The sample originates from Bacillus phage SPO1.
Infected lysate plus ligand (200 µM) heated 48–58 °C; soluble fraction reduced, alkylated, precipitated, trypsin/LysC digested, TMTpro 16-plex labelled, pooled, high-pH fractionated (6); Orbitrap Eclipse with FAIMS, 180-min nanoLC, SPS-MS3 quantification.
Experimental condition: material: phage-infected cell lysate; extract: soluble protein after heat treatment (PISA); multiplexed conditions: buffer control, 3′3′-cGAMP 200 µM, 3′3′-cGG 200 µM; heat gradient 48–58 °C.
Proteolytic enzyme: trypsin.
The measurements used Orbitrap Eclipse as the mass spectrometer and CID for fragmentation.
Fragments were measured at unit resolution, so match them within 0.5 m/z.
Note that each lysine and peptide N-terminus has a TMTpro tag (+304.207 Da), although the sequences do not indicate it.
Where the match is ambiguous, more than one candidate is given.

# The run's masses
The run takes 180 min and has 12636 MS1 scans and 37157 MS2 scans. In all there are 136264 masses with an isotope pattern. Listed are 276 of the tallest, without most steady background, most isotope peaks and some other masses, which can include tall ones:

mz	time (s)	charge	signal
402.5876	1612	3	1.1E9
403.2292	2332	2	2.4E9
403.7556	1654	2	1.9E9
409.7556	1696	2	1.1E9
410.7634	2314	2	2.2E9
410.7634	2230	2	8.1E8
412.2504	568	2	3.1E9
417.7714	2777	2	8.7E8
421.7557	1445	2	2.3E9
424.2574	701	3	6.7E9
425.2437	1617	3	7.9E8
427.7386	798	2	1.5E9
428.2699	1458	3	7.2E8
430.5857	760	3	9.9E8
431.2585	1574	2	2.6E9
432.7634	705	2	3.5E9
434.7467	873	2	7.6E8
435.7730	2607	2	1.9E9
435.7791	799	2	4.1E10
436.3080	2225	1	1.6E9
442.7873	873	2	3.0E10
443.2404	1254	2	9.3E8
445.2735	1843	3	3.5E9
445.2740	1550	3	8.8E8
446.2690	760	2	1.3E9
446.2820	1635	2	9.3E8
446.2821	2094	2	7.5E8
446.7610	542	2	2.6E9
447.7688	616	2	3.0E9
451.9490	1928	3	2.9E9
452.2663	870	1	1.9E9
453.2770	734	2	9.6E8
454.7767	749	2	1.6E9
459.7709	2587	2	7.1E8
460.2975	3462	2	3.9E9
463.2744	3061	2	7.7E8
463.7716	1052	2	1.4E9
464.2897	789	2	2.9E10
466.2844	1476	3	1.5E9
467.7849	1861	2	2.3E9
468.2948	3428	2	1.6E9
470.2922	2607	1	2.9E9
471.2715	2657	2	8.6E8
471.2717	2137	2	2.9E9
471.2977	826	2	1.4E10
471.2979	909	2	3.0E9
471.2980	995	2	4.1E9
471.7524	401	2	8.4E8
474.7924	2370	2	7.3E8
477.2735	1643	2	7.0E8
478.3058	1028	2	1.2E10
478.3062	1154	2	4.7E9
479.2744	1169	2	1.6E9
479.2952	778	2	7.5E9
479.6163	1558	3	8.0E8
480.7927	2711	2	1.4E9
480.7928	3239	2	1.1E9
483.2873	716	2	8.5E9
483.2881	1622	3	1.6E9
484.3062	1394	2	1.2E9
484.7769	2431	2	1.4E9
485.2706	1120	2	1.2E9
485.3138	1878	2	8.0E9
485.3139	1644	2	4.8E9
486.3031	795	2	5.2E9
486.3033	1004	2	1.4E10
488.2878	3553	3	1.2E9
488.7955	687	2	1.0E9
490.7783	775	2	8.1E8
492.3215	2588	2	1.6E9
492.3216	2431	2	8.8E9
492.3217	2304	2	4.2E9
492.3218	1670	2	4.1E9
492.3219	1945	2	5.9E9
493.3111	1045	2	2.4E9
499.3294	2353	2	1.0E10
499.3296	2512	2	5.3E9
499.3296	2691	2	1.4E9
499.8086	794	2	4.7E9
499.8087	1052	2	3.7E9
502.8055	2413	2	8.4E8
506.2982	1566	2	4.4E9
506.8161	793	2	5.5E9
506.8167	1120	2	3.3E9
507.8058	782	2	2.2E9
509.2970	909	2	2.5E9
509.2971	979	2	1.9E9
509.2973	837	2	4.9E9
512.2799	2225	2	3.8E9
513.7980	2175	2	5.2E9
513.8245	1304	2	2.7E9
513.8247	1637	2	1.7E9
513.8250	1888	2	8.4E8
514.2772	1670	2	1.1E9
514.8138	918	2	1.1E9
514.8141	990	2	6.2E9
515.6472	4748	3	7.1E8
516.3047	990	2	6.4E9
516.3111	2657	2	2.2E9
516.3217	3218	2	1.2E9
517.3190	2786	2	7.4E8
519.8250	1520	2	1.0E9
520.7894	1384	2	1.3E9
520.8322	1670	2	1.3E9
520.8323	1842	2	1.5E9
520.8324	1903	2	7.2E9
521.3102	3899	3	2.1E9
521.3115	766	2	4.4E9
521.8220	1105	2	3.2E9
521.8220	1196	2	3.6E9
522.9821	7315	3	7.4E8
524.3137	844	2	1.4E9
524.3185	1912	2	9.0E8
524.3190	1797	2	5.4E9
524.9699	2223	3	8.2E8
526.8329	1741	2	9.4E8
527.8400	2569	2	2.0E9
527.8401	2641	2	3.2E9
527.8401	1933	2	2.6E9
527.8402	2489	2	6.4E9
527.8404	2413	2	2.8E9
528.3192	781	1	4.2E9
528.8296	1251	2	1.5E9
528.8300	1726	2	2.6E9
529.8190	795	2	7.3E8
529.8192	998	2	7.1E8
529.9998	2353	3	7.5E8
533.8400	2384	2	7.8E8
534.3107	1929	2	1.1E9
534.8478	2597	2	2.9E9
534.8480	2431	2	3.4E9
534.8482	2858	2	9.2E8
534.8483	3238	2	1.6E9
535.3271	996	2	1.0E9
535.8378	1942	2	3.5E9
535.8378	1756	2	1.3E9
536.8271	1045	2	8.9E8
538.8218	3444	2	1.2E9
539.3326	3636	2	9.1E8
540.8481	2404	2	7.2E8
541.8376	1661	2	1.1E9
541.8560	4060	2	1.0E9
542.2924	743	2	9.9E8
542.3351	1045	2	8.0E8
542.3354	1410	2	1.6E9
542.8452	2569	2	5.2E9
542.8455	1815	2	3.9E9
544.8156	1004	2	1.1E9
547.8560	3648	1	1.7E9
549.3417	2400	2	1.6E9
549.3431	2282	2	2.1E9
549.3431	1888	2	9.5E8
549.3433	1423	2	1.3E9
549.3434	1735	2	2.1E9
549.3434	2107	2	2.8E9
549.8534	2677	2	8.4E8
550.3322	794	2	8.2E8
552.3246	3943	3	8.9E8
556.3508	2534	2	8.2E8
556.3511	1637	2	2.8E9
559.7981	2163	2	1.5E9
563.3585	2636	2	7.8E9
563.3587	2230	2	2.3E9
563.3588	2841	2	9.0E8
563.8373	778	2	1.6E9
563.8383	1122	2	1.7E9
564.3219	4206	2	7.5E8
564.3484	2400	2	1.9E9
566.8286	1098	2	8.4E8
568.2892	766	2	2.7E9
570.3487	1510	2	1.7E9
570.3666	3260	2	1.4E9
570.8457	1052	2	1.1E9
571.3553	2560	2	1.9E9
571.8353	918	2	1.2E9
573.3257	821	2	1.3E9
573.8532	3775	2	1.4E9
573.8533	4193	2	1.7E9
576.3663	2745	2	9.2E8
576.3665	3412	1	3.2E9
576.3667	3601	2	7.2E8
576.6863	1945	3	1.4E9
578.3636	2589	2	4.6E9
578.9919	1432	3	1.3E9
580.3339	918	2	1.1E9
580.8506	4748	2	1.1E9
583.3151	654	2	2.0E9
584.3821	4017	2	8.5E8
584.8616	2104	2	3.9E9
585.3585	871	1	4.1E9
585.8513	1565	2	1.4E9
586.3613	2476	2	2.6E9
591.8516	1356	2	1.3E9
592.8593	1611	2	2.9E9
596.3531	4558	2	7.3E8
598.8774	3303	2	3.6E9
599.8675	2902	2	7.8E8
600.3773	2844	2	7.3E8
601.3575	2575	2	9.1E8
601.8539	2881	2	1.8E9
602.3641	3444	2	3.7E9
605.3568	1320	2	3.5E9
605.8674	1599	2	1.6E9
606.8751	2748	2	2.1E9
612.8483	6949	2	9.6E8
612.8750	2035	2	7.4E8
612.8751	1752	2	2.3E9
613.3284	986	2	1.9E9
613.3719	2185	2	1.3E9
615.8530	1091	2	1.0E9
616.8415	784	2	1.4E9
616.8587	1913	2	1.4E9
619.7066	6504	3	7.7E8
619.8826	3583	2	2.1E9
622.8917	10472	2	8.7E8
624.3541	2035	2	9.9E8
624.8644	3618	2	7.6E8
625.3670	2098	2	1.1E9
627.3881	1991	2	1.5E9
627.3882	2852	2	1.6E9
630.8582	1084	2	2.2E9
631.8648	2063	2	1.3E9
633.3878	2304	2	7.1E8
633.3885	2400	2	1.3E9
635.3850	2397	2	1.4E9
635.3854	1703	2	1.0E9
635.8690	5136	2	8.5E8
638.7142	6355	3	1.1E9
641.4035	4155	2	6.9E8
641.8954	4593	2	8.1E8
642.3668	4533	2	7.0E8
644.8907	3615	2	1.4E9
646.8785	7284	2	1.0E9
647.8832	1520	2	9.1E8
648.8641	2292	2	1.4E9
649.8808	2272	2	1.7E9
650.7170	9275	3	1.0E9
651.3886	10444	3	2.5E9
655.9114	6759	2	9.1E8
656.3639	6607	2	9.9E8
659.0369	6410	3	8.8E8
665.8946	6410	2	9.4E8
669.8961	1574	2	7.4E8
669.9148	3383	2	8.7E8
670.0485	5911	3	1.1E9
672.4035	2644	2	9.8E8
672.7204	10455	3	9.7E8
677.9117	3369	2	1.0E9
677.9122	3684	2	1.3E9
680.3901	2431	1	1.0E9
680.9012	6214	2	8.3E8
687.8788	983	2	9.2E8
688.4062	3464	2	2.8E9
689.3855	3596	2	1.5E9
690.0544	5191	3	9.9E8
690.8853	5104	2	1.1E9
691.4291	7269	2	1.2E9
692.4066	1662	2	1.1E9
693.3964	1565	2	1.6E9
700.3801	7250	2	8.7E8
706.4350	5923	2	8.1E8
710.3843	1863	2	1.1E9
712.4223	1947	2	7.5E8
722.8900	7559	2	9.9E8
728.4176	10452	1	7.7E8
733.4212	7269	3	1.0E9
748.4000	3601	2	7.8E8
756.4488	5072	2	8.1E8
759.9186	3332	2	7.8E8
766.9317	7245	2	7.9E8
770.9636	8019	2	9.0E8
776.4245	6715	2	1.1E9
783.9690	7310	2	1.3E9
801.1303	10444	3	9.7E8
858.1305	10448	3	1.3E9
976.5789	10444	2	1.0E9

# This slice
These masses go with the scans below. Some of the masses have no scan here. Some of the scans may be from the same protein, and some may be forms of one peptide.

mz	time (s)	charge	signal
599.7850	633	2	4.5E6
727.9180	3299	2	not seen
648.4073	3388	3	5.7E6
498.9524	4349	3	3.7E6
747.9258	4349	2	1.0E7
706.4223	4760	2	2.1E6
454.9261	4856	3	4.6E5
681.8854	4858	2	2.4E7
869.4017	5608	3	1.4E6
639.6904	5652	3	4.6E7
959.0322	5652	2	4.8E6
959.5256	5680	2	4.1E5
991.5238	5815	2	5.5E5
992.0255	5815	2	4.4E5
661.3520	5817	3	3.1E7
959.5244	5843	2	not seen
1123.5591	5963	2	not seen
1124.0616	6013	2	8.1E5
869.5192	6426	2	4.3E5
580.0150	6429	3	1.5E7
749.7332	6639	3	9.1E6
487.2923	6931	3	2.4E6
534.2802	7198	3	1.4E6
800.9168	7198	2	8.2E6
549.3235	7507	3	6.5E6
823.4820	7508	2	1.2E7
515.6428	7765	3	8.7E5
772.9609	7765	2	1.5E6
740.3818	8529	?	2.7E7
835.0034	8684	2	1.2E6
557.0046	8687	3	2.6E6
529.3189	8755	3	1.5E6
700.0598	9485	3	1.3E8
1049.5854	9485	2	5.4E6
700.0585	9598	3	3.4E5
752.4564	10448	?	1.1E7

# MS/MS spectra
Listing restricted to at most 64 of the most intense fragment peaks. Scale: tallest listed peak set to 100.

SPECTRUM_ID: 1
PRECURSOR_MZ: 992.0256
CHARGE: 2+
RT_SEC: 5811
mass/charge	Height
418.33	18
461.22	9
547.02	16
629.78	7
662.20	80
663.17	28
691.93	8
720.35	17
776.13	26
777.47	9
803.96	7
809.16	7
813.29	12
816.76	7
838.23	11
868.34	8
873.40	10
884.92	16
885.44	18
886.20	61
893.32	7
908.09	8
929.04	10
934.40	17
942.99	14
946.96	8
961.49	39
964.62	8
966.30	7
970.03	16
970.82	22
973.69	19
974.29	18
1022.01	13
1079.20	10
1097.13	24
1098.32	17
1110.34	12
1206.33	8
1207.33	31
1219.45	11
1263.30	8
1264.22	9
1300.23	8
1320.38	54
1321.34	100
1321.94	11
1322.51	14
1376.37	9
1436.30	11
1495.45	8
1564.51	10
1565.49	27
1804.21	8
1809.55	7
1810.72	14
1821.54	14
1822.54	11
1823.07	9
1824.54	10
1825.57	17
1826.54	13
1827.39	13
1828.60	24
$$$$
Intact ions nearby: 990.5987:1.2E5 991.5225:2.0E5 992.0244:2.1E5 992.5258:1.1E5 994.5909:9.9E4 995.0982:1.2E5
Potential peptides:
* IEDNPSHPNWIVTR picked at isotope +1: very high, 98%
Fragment ions: 547.02 is b2, 662.20 is b3, 663.17 is b3+i, 776.13 is b4, 873.40 is b5, 885.44 is y7, 1079.20 is b7-18, 1097.13 is b7, 1098.32 is b7+i, 1206.33 is y10, 1320.38 is y11, 1564.51 is y13

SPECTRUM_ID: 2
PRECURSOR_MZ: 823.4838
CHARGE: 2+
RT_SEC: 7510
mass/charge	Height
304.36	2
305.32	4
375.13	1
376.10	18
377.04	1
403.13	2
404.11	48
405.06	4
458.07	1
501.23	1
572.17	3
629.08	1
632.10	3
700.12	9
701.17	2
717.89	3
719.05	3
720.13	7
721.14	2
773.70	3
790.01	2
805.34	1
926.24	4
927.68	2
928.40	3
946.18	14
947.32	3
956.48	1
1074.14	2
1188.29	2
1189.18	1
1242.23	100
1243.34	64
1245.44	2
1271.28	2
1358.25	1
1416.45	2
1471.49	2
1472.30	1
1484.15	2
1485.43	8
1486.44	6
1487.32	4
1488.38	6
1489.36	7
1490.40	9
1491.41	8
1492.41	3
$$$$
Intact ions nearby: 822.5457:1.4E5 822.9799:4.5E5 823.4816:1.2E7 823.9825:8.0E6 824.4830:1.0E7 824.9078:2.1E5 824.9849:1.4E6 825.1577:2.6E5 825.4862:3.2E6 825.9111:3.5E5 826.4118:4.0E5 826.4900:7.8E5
Potential peptides:
* VPAQPEYVGIIR: very high, 99%
Fragment ions: 376.10 is a1, 404.11 is b1, 405.06 is b1+i, 458.07 is y4, 572.17 is b3, 700.12 is b4, 701.17 is b4+i, 720.13 is y6, 721.14 is y6+i, 926.24 is b6, 928.40 is y8-18, 946.18 is y8, 947.32 is y8+i, 1074.14 is y9, 1242.23 is y11, 1243.34 is y11+i, 1245.44 is b9

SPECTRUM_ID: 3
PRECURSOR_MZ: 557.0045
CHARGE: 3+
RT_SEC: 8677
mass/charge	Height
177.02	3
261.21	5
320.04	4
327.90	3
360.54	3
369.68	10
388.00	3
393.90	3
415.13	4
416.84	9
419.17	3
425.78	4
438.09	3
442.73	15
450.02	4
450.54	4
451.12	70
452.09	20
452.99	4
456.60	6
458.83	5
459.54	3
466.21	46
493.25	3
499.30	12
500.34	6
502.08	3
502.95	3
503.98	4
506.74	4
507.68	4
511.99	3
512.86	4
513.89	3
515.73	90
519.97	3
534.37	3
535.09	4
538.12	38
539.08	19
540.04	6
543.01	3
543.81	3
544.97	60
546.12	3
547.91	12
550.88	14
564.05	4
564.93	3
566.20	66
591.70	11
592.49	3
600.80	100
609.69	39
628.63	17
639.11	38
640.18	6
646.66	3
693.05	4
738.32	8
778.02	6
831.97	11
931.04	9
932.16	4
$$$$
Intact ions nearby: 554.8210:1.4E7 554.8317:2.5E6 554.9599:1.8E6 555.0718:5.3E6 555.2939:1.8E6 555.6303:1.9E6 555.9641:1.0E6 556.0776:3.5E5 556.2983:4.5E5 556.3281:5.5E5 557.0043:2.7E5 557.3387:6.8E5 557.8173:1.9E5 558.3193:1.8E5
Potential peptides:
* DILGEVVTSK: high, 95%
Fragment ions: 369.68 is y4(2+), 416.84 is b5(2+), 419.17 is y5(2+), 451.12 is y1, 452.09 is y1+i, 466.21 is b6(2+), 515.73 is b7(2+), 538.12 is y2, 550.88 is precursor-18(3+), 566.20 is b8(2+), 600.80 is b9-18(2+), 609.69 is b9(2+), 639.11 is y3, 640.18 is y3+i, 738.32 is y4

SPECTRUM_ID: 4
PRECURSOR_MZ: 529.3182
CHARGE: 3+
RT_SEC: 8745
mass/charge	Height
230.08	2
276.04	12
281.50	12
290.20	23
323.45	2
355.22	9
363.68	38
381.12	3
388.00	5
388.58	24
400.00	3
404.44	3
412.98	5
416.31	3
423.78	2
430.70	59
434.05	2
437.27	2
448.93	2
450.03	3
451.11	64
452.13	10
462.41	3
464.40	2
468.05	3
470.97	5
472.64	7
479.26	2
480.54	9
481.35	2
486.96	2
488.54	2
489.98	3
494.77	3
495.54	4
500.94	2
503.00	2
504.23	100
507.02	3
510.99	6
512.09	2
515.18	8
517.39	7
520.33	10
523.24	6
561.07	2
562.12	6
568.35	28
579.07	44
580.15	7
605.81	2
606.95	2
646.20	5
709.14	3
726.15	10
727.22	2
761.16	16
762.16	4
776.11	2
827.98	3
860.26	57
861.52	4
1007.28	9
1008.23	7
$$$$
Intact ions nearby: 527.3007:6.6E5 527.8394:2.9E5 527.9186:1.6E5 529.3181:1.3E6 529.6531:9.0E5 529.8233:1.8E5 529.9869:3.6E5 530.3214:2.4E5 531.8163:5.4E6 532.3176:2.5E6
Potential peptides:
* EVIDVFQK: very high, 99%
Fragment ions: 290.20 is y2(2+), 363.68 is y3(2+), 381.12 is b4(2+), 412.98 is y4(2+), 430.70 is b5(2+), 434.05 is b1, 451.11 is y1, 452.13 is y1+i, 504.23 is b6(2+), 562.12 is y2-17, 568.35 is b7(2+), 579.07 is y2, 580.15 is y2+i, 646.20 is b3, 709.14 is y3-17, 726.15 is y3, 727.22 is y3+i, 761.16 is b4, 762.16 is b4+i, 860.26 is b5, 1007.28 is b6, 1008.23 is b6+i

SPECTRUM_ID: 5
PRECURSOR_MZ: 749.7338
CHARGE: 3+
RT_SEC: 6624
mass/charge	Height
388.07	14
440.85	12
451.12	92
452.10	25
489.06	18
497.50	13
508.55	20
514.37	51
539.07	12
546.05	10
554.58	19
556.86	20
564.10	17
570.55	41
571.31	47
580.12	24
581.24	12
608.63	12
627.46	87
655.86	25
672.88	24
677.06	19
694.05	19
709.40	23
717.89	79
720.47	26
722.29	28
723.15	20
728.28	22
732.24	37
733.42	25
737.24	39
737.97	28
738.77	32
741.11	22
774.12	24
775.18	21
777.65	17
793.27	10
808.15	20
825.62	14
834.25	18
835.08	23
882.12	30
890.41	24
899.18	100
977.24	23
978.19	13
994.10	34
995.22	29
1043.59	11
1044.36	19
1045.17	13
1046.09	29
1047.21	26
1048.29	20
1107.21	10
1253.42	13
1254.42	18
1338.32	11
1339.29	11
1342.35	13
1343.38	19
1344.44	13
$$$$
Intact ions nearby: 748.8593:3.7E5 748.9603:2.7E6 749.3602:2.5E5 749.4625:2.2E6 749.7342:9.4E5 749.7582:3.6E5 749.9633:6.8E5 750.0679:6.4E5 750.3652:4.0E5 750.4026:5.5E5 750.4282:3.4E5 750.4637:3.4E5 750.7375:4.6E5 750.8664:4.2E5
Potential peptides:
* LYNQGM(ox)ILGENNEK: very high, 99%
Fragment ions: 451.12 is y1, 452.10 is y1+i, 514.37 is b6(2+), 554.58 is y7(2+), 570.55 is b7(2+), 580.12 is y2, 627.46 is b8(2+), 655.86 is b9(2+), 694.05 is y3, 720.47 is b10(2+), 808.15 is y4, 834.25 is b12(2+) or y12(2+), 899.18 is b13(2+), 994.10 is y6, 1253.42 is b8

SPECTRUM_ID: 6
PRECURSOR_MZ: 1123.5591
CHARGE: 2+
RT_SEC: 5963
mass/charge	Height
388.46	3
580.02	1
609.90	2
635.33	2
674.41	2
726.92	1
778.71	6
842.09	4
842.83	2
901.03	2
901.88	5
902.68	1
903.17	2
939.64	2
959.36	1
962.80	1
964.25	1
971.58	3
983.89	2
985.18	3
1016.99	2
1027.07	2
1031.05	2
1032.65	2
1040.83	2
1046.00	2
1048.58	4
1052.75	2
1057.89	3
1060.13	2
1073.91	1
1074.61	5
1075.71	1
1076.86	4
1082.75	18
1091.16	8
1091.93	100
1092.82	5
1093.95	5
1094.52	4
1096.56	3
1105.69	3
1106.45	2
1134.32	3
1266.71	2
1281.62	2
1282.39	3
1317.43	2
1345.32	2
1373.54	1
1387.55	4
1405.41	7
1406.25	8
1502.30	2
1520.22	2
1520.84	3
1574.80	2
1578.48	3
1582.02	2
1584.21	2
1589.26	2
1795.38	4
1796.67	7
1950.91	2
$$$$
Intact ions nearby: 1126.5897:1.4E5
Potential peptides:
* M(ox)FQDSSLSESYAEK: high, 90%
Fragment ions: 842.09 is b4, 1387.55 is y10-17, 1578.48 is b11-17, 1795.38 is b13

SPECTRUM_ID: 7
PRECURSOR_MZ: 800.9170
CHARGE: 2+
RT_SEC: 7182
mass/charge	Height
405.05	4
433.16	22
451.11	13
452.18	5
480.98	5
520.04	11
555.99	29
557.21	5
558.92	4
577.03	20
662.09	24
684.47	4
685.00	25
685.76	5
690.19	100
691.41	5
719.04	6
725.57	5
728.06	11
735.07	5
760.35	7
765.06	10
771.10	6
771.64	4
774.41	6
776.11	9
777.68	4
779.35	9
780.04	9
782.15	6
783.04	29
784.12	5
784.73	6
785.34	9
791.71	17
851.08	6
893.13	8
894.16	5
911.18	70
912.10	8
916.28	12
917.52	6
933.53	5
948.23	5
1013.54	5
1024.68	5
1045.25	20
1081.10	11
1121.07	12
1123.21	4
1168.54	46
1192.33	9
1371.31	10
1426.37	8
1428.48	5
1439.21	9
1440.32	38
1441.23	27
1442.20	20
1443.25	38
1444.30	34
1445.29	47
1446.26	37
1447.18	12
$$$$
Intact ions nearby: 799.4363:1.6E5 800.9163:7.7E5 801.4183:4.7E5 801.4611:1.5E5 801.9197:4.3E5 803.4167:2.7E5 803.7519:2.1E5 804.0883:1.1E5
Potential peptides:
* QSGIPEEFSFR: very high, 99%
Fragment ions: 405.05 is a1, 433.16 is b1, 520.04 is b2, 555.99 is y4, 558.92 is b3-18, 577.03 is b3, 662.09 is a4, 685.00 is y5, 690.19 is b4, 791.71 is precursor-18(2+), 893.13 is y7-18, 911.18 is y7, 912.10 is y7+i, 916.28 is b6, 1045.25 is b7, 1081.10 is y9, 1168.54 is y10, 1192.33 is b8, 1426.37 is b10

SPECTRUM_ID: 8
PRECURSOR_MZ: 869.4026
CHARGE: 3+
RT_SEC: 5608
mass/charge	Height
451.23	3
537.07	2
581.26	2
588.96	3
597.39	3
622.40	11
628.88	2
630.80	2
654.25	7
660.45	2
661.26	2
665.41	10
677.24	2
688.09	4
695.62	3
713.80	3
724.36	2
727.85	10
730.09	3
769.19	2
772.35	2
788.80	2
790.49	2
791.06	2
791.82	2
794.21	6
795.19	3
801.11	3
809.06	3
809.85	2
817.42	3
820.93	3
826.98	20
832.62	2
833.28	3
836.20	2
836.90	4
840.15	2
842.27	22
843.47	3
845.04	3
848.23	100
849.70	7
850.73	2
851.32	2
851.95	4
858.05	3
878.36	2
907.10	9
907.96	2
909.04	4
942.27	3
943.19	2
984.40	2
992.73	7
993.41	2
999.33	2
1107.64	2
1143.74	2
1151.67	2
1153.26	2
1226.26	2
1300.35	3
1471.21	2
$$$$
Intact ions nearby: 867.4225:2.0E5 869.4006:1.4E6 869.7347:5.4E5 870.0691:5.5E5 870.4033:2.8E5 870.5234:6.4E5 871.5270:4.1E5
Potential peptides:
* YM(ox)LVDGHGNFGSVDGDSAAAM(ox)R: high, 90%
Fragment ions: 622.40 is y6, 654.25 is b9(2+), 727.85 is b10(2+), 794.21 is y8, 795.19 is y8+i, 826.98 is b4, 832.62 is y17(2+), 907.10 is b14(2+), 909.04 is y9, 942.27 is b5, 943.19 is b5+i, 992.73 is b16(2+), 999.33 is b6

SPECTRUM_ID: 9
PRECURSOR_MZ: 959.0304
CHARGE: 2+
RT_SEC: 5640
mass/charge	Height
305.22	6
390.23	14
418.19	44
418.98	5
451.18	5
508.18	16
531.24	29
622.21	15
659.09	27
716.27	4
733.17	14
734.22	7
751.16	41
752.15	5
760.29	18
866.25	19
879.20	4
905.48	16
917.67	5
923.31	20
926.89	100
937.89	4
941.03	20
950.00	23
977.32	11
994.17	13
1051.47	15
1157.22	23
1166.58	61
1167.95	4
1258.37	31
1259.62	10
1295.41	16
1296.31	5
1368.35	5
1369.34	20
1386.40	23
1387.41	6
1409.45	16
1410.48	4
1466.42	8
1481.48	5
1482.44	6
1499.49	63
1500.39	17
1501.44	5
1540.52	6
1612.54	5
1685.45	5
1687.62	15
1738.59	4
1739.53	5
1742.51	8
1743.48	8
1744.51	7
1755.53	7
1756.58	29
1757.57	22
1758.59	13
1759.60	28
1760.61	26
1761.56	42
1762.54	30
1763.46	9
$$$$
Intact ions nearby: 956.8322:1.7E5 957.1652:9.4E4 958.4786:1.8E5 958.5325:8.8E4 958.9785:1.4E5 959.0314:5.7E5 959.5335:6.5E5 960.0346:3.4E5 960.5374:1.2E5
Potential peptides:
* IIQTYQDENGK: very high, 99%
Fragment ions: 390.23 is a1, 418.19 is b1, 451.18 is y1, 508.18 is y2, 531.24 is b2, 622.21 is y3, 659.09 is b3, 733.17 is y4-18, 751.16 is y4, 752.15 is y4+i, 760.29 is b4, 866.25 is y5, 905.48 is b5-18, 923.31 is b5, 950.00 is precursor-18(2+), 977.32 is y6-17, 994.17 is y6, 1051.47 is b6, 1157.22 is y7, 1166.58 is b7, 1258.37 is y8, 1295.41 is b8, 1296.31 is b8+i, 1368.35 is y9-18, 1369.34 is y9-17, 1386.40 is y9, 1387.41 is y9+i, 1409.45 is b9, 1410.48 is b9+i, 1466.42 is b10, 1481.48 is y10-18, 1482.44 is y10-17, 1499.49 is y10, 1500.39 is y10+i

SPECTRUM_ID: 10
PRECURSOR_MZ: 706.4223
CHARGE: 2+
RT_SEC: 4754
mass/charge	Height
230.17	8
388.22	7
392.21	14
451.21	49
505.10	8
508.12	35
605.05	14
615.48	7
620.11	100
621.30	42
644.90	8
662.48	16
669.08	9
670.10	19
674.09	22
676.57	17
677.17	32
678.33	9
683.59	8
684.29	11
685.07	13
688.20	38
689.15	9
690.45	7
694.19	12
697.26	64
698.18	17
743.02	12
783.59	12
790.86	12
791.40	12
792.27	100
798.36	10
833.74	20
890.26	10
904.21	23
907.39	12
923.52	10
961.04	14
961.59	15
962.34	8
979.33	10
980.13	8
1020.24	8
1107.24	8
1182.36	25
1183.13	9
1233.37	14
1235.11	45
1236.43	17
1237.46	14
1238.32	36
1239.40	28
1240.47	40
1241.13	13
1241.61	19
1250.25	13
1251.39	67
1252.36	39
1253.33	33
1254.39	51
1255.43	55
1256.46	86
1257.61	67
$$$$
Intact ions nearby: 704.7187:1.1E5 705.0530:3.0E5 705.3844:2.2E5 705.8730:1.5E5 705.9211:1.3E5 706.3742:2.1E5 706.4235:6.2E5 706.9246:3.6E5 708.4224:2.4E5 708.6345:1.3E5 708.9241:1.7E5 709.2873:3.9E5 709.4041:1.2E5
Potential peptides:
* SLDGNLGK: very high, 99%
Fragment ions: 392.21 is b1, 451.21 is y1, 505.10 is b2, 508.12 is y2, 620.11 is b3, 677.17 is b4, 678.33 is b4+i, 697.26 is precursor-18(2+), 791.40 is b5, 792.27 is y5, 890.26 is y6-17, 904.21 is b6, 907.39 is y6, 1020.24 is y7

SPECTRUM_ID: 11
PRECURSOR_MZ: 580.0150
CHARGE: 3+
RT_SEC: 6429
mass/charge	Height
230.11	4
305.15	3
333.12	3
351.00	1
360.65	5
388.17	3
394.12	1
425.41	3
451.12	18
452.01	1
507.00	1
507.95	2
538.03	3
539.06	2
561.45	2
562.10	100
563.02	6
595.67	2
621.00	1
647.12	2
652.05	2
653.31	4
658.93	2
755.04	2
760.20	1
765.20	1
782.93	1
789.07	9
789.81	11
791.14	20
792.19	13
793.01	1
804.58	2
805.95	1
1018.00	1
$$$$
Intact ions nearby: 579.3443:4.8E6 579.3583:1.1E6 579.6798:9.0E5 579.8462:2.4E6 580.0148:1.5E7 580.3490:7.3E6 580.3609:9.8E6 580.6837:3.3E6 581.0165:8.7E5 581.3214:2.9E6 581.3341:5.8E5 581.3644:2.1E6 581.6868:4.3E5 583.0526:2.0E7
Potential peptides:
* NEVLEELRK: high, 85%
Fragment ions: 360.65 is y3(2+), 425.41 is y4(2+), 451.12 is y1, 452.01 is y1+i

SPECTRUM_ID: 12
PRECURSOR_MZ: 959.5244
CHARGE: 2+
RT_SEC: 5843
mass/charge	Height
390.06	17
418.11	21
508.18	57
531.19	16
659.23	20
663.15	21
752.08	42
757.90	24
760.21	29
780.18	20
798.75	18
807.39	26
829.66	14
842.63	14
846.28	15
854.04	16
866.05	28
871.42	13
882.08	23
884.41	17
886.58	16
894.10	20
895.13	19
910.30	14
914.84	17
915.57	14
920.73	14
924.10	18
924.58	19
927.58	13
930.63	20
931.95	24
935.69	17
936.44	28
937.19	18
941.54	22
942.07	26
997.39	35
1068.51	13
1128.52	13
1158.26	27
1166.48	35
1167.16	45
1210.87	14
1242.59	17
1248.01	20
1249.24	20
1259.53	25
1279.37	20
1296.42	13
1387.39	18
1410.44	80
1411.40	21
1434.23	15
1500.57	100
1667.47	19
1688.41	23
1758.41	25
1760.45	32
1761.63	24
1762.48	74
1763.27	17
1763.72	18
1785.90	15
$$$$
Compared with scan 9, the neutral mass is about 0.99 Da heavier. Recurring here: scan 9's b1, b2, b3, b4, b7 and y2.
Potential peptides:
* IIQTYQDEN(deam)GK: high, 95%
Fragment ions: 390.06 is a1, 418.11 is b1, 508.18 is y2, 531.19 is b2, 659.23 is b3, 752.08 is y4, 760.21 is b4, 1158.26 is y7, 1166.48 is b7, 1259.53 is y8, 1387.39 is y9, 1410.44 is b9, 1411.40 is b9+i, 1500.57 is y10

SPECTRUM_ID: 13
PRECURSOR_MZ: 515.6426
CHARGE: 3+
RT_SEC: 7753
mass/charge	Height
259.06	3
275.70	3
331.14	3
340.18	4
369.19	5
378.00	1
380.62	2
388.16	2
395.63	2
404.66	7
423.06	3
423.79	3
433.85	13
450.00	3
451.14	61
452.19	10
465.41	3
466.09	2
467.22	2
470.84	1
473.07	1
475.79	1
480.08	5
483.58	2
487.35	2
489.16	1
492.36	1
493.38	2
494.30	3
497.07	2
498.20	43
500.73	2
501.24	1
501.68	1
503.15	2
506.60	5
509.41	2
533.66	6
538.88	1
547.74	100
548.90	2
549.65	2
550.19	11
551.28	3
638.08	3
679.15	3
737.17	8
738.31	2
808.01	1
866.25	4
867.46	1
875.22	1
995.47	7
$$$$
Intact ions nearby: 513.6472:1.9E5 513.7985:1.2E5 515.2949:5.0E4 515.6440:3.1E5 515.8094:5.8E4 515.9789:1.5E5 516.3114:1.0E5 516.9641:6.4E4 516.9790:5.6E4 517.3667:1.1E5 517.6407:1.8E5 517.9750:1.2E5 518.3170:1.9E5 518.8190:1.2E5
Potential peptides:
* VSFVEEVK: very high, 99%
Fragment ions: 275.70 is y2(2+), 340.18 is y3(2+), 369.19 is b4(2+), 404.66 is y4(2+), 433.85 is b5(2+), 451.14 is y1, 452.19 is y1+i, 498.20 is b6(2+), 547.74 is b7(2+), 550.19 is y2, 551.28 is y2+i, 638.08 is b3, 679.15 is y3, 737.17 is b4, 738.31 is b4+i, 866.25 is b5, 995.47 is b6

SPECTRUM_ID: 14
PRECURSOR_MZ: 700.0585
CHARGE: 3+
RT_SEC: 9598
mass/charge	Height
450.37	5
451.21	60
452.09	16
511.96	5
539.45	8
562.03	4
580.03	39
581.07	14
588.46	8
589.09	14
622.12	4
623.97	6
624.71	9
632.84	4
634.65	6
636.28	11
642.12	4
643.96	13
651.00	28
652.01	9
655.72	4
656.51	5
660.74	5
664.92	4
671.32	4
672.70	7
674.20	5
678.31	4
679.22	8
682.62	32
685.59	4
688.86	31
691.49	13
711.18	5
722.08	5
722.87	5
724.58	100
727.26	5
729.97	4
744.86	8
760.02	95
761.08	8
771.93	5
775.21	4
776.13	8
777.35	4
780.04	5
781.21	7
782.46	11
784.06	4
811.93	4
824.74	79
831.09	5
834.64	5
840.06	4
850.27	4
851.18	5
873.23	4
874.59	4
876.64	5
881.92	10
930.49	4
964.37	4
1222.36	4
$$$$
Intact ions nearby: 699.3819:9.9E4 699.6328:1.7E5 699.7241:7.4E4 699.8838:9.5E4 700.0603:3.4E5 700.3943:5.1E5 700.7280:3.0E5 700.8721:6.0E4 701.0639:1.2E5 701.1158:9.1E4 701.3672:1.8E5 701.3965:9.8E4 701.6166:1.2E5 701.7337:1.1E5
Potential peptides:
* TIGGFPEAVAEAAEK: high, 90%
Fragment ions: 451.21 is y1, 452.09 is y1+i, 539.45 is b8(2+), 580.03 is y2, 581.07 is y2+i, 589.09 is b9(2+), 624.71 is b10(2+), 688.86 is b11(2+), 722.08 is y4, 724.58 is b12(2+), 760.02 is b13(2+), 824.74 is b14(2+), 851.18 is y5

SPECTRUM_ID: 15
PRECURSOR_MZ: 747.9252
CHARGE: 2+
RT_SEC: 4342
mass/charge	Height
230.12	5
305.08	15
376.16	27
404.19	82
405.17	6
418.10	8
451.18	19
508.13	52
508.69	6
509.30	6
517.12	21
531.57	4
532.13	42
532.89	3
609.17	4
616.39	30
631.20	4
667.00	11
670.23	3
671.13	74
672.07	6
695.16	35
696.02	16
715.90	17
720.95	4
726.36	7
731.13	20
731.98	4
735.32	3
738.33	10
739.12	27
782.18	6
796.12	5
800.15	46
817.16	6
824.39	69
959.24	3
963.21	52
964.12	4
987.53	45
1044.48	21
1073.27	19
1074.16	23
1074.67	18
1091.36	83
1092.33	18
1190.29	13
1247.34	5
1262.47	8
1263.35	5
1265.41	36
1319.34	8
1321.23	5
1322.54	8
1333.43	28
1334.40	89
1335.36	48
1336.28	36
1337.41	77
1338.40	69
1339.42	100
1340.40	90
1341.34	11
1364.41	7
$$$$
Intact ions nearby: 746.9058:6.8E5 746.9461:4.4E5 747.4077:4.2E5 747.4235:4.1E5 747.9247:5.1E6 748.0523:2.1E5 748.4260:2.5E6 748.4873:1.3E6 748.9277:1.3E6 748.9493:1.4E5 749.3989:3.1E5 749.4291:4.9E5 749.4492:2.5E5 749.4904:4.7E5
Potential peptides:
* VQYEYGK: very high, 99%
Fragment ions: 376.16 is a1, 404.19 is b1, 405.17 is b1+i, 451.18 is y1, 508.13 is y2, 532.13 is b2, 667.00 is a3, 671.13 is y3, 672.07 is y3+i, 695.16 is b3, 696.02 is b3+i, 782.18 is y4-18, 800.15 is y4, 824.39 is b4, 959.24 is a5, 963.21 is y5, 964.12 is y5+i, 987.53 is b5, 1044.48 is b6, 1073.27 is y6-18, 1091.36 is y6, 1092.33 is y6+i

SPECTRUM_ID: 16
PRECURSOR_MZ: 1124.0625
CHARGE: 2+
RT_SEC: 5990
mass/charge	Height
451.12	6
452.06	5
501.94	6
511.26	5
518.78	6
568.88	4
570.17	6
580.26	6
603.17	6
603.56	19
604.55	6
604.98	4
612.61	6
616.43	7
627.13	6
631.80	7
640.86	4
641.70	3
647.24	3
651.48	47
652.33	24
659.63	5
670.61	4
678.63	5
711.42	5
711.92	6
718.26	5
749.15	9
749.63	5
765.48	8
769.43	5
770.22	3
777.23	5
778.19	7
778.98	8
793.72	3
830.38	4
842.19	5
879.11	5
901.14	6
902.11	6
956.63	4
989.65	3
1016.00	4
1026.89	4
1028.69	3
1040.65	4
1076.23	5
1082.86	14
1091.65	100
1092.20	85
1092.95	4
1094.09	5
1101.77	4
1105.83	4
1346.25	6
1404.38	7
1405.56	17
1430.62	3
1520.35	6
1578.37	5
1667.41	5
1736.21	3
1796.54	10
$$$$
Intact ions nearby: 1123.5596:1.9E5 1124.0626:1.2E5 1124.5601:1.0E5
Potential peptides:
* M(ox)FQDSSLSESYAEK picked at isotope +1: low, 45%
Fragment ions: 451.12 is y1, 580.26 is y2, 651.48 is y3, 652.33 is y3+i, 842.19 is b4

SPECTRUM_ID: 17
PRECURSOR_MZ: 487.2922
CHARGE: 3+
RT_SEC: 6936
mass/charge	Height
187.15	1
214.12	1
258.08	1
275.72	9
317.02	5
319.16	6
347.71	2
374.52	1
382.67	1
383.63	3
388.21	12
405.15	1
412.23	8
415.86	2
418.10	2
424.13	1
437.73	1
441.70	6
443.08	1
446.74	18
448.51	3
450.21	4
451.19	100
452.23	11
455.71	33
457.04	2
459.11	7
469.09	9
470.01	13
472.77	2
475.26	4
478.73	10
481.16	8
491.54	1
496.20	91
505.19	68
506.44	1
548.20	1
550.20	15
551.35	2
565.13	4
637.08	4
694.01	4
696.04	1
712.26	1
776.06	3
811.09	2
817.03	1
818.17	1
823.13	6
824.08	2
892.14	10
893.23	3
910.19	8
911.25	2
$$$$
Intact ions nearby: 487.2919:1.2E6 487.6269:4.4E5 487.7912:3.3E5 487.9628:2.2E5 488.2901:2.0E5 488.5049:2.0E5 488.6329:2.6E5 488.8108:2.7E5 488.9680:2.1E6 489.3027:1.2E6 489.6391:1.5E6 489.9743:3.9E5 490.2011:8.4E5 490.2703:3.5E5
Potential peptides:
* IFEESVK: very high, 99%
Fragment ions: 275.72 is y2(2+), 319.16 is y3(2+), 383.63 is y4(2+), 412.23 is b4(2+), 446.74 is b5-18(2+), 451.19 is y1, 452.23 is y1+i, 455.71 is b5(2+), 481.16 is precursor-18(3+), 496.20 is b6-18(2+), 505.19 is b6(2+), 550.20 is y2, 551.35 is y2+i, 565.13 is b2, 637.08 is y3, 694.01 is b3, 823.13 is b4, 824.08 is b4+i, 892.14 is b5-18, 893.23 is b5-18+i, 910.19 is b5, 911.25 is b5+i

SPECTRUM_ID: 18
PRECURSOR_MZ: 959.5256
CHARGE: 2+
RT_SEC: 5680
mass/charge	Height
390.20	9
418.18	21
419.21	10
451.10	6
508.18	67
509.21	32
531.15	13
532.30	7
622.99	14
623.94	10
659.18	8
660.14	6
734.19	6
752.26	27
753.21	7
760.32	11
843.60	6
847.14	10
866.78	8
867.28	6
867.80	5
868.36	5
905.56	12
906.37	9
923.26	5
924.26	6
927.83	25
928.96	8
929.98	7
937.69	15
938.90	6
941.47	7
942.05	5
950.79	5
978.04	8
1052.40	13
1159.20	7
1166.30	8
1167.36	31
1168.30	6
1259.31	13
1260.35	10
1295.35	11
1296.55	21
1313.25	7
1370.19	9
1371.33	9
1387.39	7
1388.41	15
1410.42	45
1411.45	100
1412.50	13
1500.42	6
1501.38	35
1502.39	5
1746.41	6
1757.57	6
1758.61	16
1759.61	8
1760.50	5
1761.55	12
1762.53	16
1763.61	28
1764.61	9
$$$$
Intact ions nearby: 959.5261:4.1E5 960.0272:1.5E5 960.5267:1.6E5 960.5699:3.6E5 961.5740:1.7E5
Same precursor as scan 12, but 3 min earlier. The peaks in common include scan 12's b4, b7, b9, y2, y4, y8, y9 and y10.
Potential peptides:
* IIQTYQDEN(deam)GK: very high, 98%
Fragment ions: 390.20 is a1, 418.18 is b1, 451.10 is y1, 508.18 is y2, 531.15 is b2, 622.99 is y3, 659.18 is b3, 734.19 is y4-18, 752.26 is y4, 753.21 is y4+i, 760.32 is b4, 867.28 is y5, 923.26 is b5, 1166.30 is b7, 1259.31 is y8, 1260.35 is y8+i, 1295.35 is b8, 1387.39 is y9, 1410.42 is b9, 1500.42 is y10

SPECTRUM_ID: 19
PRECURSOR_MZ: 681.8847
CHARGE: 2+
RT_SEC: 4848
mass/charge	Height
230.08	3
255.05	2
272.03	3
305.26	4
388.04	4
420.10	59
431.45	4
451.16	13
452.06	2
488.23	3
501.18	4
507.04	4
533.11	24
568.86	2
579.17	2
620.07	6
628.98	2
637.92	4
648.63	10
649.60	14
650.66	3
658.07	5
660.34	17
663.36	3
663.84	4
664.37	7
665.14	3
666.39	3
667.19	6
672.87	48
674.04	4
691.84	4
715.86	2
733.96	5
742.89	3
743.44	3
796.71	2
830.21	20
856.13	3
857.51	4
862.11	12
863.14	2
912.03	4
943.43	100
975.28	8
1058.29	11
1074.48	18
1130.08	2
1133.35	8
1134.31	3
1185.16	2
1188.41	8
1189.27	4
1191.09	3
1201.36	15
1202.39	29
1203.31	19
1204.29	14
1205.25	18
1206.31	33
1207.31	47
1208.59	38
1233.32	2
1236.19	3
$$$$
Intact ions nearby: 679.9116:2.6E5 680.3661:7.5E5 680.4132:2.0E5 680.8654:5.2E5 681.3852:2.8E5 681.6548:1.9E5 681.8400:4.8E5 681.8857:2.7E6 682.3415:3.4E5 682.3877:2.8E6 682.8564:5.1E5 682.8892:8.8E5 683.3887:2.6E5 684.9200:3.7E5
Potential peptides:
* DSLNQLVNR: very high, 99%
Fragment ions: 272.03 is y2-17, 388.04 is y3, 420.10 is b1, 501.18 is y4, 507.04 is b2, 620.07 is b3, 672.87 is precursor-18(2+), 862.11 is b5, 863.14 is b5+i, 943.43 is y8, 975.28 is b6, 1074.48 is b7, 1188.41 is b8, 1189.27 is b8+i

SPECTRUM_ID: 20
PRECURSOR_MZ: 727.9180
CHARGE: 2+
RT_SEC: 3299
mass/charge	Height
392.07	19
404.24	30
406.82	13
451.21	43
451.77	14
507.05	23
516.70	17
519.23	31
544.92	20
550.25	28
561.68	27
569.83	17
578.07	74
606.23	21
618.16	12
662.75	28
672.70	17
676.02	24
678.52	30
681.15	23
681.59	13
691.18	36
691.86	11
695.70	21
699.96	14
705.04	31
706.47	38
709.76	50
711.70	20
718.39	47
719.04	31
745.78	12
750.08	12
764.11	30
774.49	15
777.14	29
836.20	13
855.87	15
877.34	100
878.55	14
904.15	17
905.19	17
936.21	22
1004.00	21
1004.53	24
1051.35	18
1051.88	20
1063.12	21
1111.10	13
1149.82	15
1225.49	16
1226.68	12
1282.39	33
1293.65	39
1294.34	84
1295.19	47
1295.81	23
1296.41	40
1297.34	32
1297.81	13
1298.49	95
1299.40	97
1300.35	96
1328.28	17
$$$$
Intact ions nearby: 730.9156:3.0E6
Potential peptides:
* VDEEQVK: high, 90%
Fragment ions: 404.24 is b1, 451.21 is y1, 519.23 is b2, 550.25 is y2, 678.52 is y3, 719.04 is precursor-18(2+), 1004.53 is b6, 1051.35 is y6

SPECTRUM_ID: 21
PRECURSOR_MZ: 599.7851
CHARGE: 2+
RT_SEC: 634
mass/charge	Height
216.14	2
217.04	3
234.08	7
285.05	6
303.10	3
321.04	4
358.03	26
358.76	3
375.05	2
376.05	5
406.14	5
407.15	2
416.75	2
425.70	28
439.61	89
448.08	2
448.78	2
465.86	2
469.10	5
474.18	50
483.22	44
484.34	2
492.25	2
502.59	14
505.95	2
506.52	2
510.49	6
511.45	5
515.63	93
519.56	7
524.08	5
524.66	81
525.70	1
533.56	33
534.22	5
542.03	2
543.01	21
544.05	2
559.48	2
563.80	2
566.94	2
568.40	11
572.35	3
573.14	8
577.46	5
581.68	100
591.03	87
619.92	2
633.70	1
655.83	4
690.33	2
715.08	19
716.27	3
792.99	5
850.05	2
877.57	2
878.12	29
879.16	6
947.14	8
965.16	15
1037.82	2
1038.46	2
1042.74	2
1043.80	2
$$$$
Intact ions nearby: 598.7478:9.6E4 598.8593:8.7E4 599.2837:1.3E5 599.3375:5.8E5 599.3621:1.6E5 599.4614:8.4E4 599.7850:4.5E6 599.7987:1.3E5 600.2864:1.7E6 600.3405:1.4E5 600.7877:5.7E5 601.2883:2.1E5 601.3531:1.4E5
Potential peptides:
* THGDYSTN: very high, 98%
Fragment ions: 321.04 is y3, 358.03 is b4(2+), 406.14 is b1, 407.15 is b1+i, 439.61 is b5(2+), 483.22 is b6(2+), 533.56 is b7(2+), 543.01 is b2, 544.05 is b2+i, 715.08 is b4, 716.27 is b4+i, 792.99 is y7, 878.12 is b5, 879.16 is b5+i, 947.14 is b6-18, 965.16 is b6

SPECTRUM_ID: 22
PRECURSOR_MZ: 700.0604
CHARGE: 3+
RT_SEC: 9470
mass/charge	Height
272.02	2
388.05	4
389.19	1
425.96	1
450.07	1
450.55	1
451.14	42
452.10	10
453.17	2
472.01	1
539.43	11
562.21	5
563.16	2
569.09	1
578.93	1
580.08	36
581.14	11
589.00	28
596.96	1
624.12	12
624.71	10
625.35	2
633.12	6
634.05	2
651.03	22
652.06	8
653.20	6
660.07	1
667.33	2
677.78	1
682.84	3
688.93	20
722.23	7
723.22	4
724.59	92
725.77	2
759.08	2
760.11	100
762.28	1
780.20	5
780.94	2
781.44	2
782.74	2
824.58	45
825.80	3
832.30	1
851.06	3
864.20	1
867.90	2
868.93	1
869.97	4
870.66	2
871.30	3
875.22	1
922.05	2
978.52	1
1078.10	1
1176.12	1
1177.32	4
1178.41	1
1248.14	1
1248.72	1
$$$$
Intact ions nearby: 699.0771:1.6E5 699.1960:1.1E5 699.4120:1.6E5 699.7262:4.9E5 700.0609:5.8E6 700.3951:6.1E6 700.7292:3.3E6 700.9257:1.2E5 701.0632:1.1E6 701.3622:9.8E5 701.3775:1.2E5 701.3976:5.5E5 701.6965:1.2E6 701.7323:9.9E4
The same precursor as scan 14, but 2 min earlier. Shared peaks include scan 14's b11(2+), b12(2+), b13(2+), b14(2+), y1, y2, y4 and y5.
Potential peptides:
* TIGGFPEAVAEAAEK: very high, 99%
Fragment ions: 451.14 is y1, 452.10 is y1+i, 539.43 is b8(2+), 562.21 is y2-18, 563.16 is y2-18+i, 580.08 is y2, 581.14 is y2+i, 589.00 is b9(2+), 624.12 is b10(2+), 651.03 is y3, 652.06 is y3+i, 688.93 is b11(2+), 722.23 is y4, 723.22 is y4+i, 724.59 is b12(2+), 760.11 is b13(2+), 780.20 is b5, 824.58 is b14(2+), 851.06 is y5

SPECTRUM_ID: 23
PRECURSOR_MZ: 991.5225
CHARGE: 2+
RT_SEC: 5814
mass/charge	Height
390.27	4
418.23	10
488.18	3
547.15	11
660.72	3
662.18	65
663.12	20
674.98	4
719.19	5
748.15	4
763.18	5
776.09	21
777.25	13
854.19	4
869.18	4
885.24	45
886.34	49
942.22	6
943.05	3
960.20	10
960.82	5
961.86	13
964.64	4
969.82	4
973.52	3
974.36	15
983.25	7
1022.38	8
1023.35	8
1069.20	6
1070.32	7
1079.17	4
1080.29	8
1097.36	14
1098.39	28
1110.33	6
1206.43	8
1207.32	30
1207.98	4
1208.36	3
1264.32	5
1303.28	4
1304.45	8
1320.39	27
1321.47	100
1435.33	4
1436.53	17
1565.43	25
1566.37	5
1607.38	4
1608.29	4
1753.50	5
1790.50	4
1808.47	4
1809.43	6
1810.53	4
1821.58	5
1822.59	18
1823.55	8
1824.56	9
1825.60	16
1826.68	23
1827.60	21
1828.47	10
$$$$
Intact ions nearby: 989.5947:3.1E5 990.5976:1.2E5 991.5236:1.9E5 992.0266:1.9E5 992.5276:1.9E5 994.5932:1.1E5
Potential peptides:
* IEDNPSHPNWIVTR: very high, 99%
Fragment ions: 390.27 is a1, 418.23 is b1, 488.18 is y4, 547.15 is b2, 660.72 is y11(2+), 662.18 is b3, 663.12 is b3+i, 748.15 is a4, 776.09 is b4, 777.25 is b4+i, 885.24 is y7, 942.22 is b6-18, 943.05 is b6-18+i, 960.20 is b6, 1022.38 is y8, 1080.29 is b7-17, 1097.36 is b7, 1206.43 is y10, 1320.39 is y11, 1435.33 is y12

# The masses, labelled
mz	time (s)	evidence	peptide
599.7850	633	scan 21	THGDYSTN
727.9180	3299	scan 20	VDEEQVK
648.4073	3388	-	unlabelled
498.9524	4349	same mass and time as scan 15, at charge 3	VQYEYGK
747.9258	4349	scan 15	VQYEYGK
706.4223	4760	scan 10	SLDGNLGK
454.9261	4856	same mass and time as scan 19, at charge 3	DSLNQLVNR
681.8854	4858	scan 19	DSLNQLVNR
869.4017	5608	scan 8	YM(ox)LVDGHGNFGSVDGDSAAAM(ox)R
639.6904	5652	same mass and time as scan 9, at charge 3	IIQTYQDENGK
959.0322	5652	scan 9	IIQTYQDENGK
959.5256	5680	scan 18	IIQTYQDEN(deam)GK
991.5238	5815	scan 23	IEDNPSHPNWIVTR
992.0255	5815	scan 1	IEDNPSHPNWIVTR picked at isotope +1
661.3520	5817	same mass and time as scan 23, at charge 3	IEDNPSHPNWIVTR
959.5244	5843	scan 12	IIQTYQDEN(deam)GK
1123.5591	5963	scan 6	M(ox)FQDSSLSESYAEK
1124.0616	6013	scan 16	M(ox)FQDSSLSESYAEK picked at isotope +1 (only a guess)
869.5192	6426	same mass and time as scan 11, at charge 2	NEVLEELRK
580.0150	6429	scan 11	NEVLEELRK
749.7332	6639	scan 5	LYNQGM(ox)ILGENNEK
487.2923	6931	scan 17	IFEESVK
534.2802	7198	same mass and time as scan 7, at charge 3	QSGIPEEFSFR
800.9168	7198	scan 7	QSGIPEEFSFR
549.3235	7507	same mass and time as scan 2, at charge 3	VPAQPEYVGIIR
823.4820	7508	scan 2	VPAQPEYVGIIR
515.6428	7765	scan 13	VSFVEEVK
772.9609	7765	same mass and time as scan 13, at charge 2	VSFVEEVK
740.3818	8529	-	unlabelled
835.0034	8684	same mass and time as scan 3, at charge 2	DILGEVVTSK
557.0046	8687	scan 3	DILGEVVTSK
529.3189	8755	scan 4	EVIDVFQK
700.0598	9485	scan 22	TIGGFPEAVAEAAEK
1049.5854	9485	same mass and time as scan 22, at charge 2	TIGGFPEAVAEAAEK
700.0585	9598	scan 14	TIGGFPEAVAEAAEK
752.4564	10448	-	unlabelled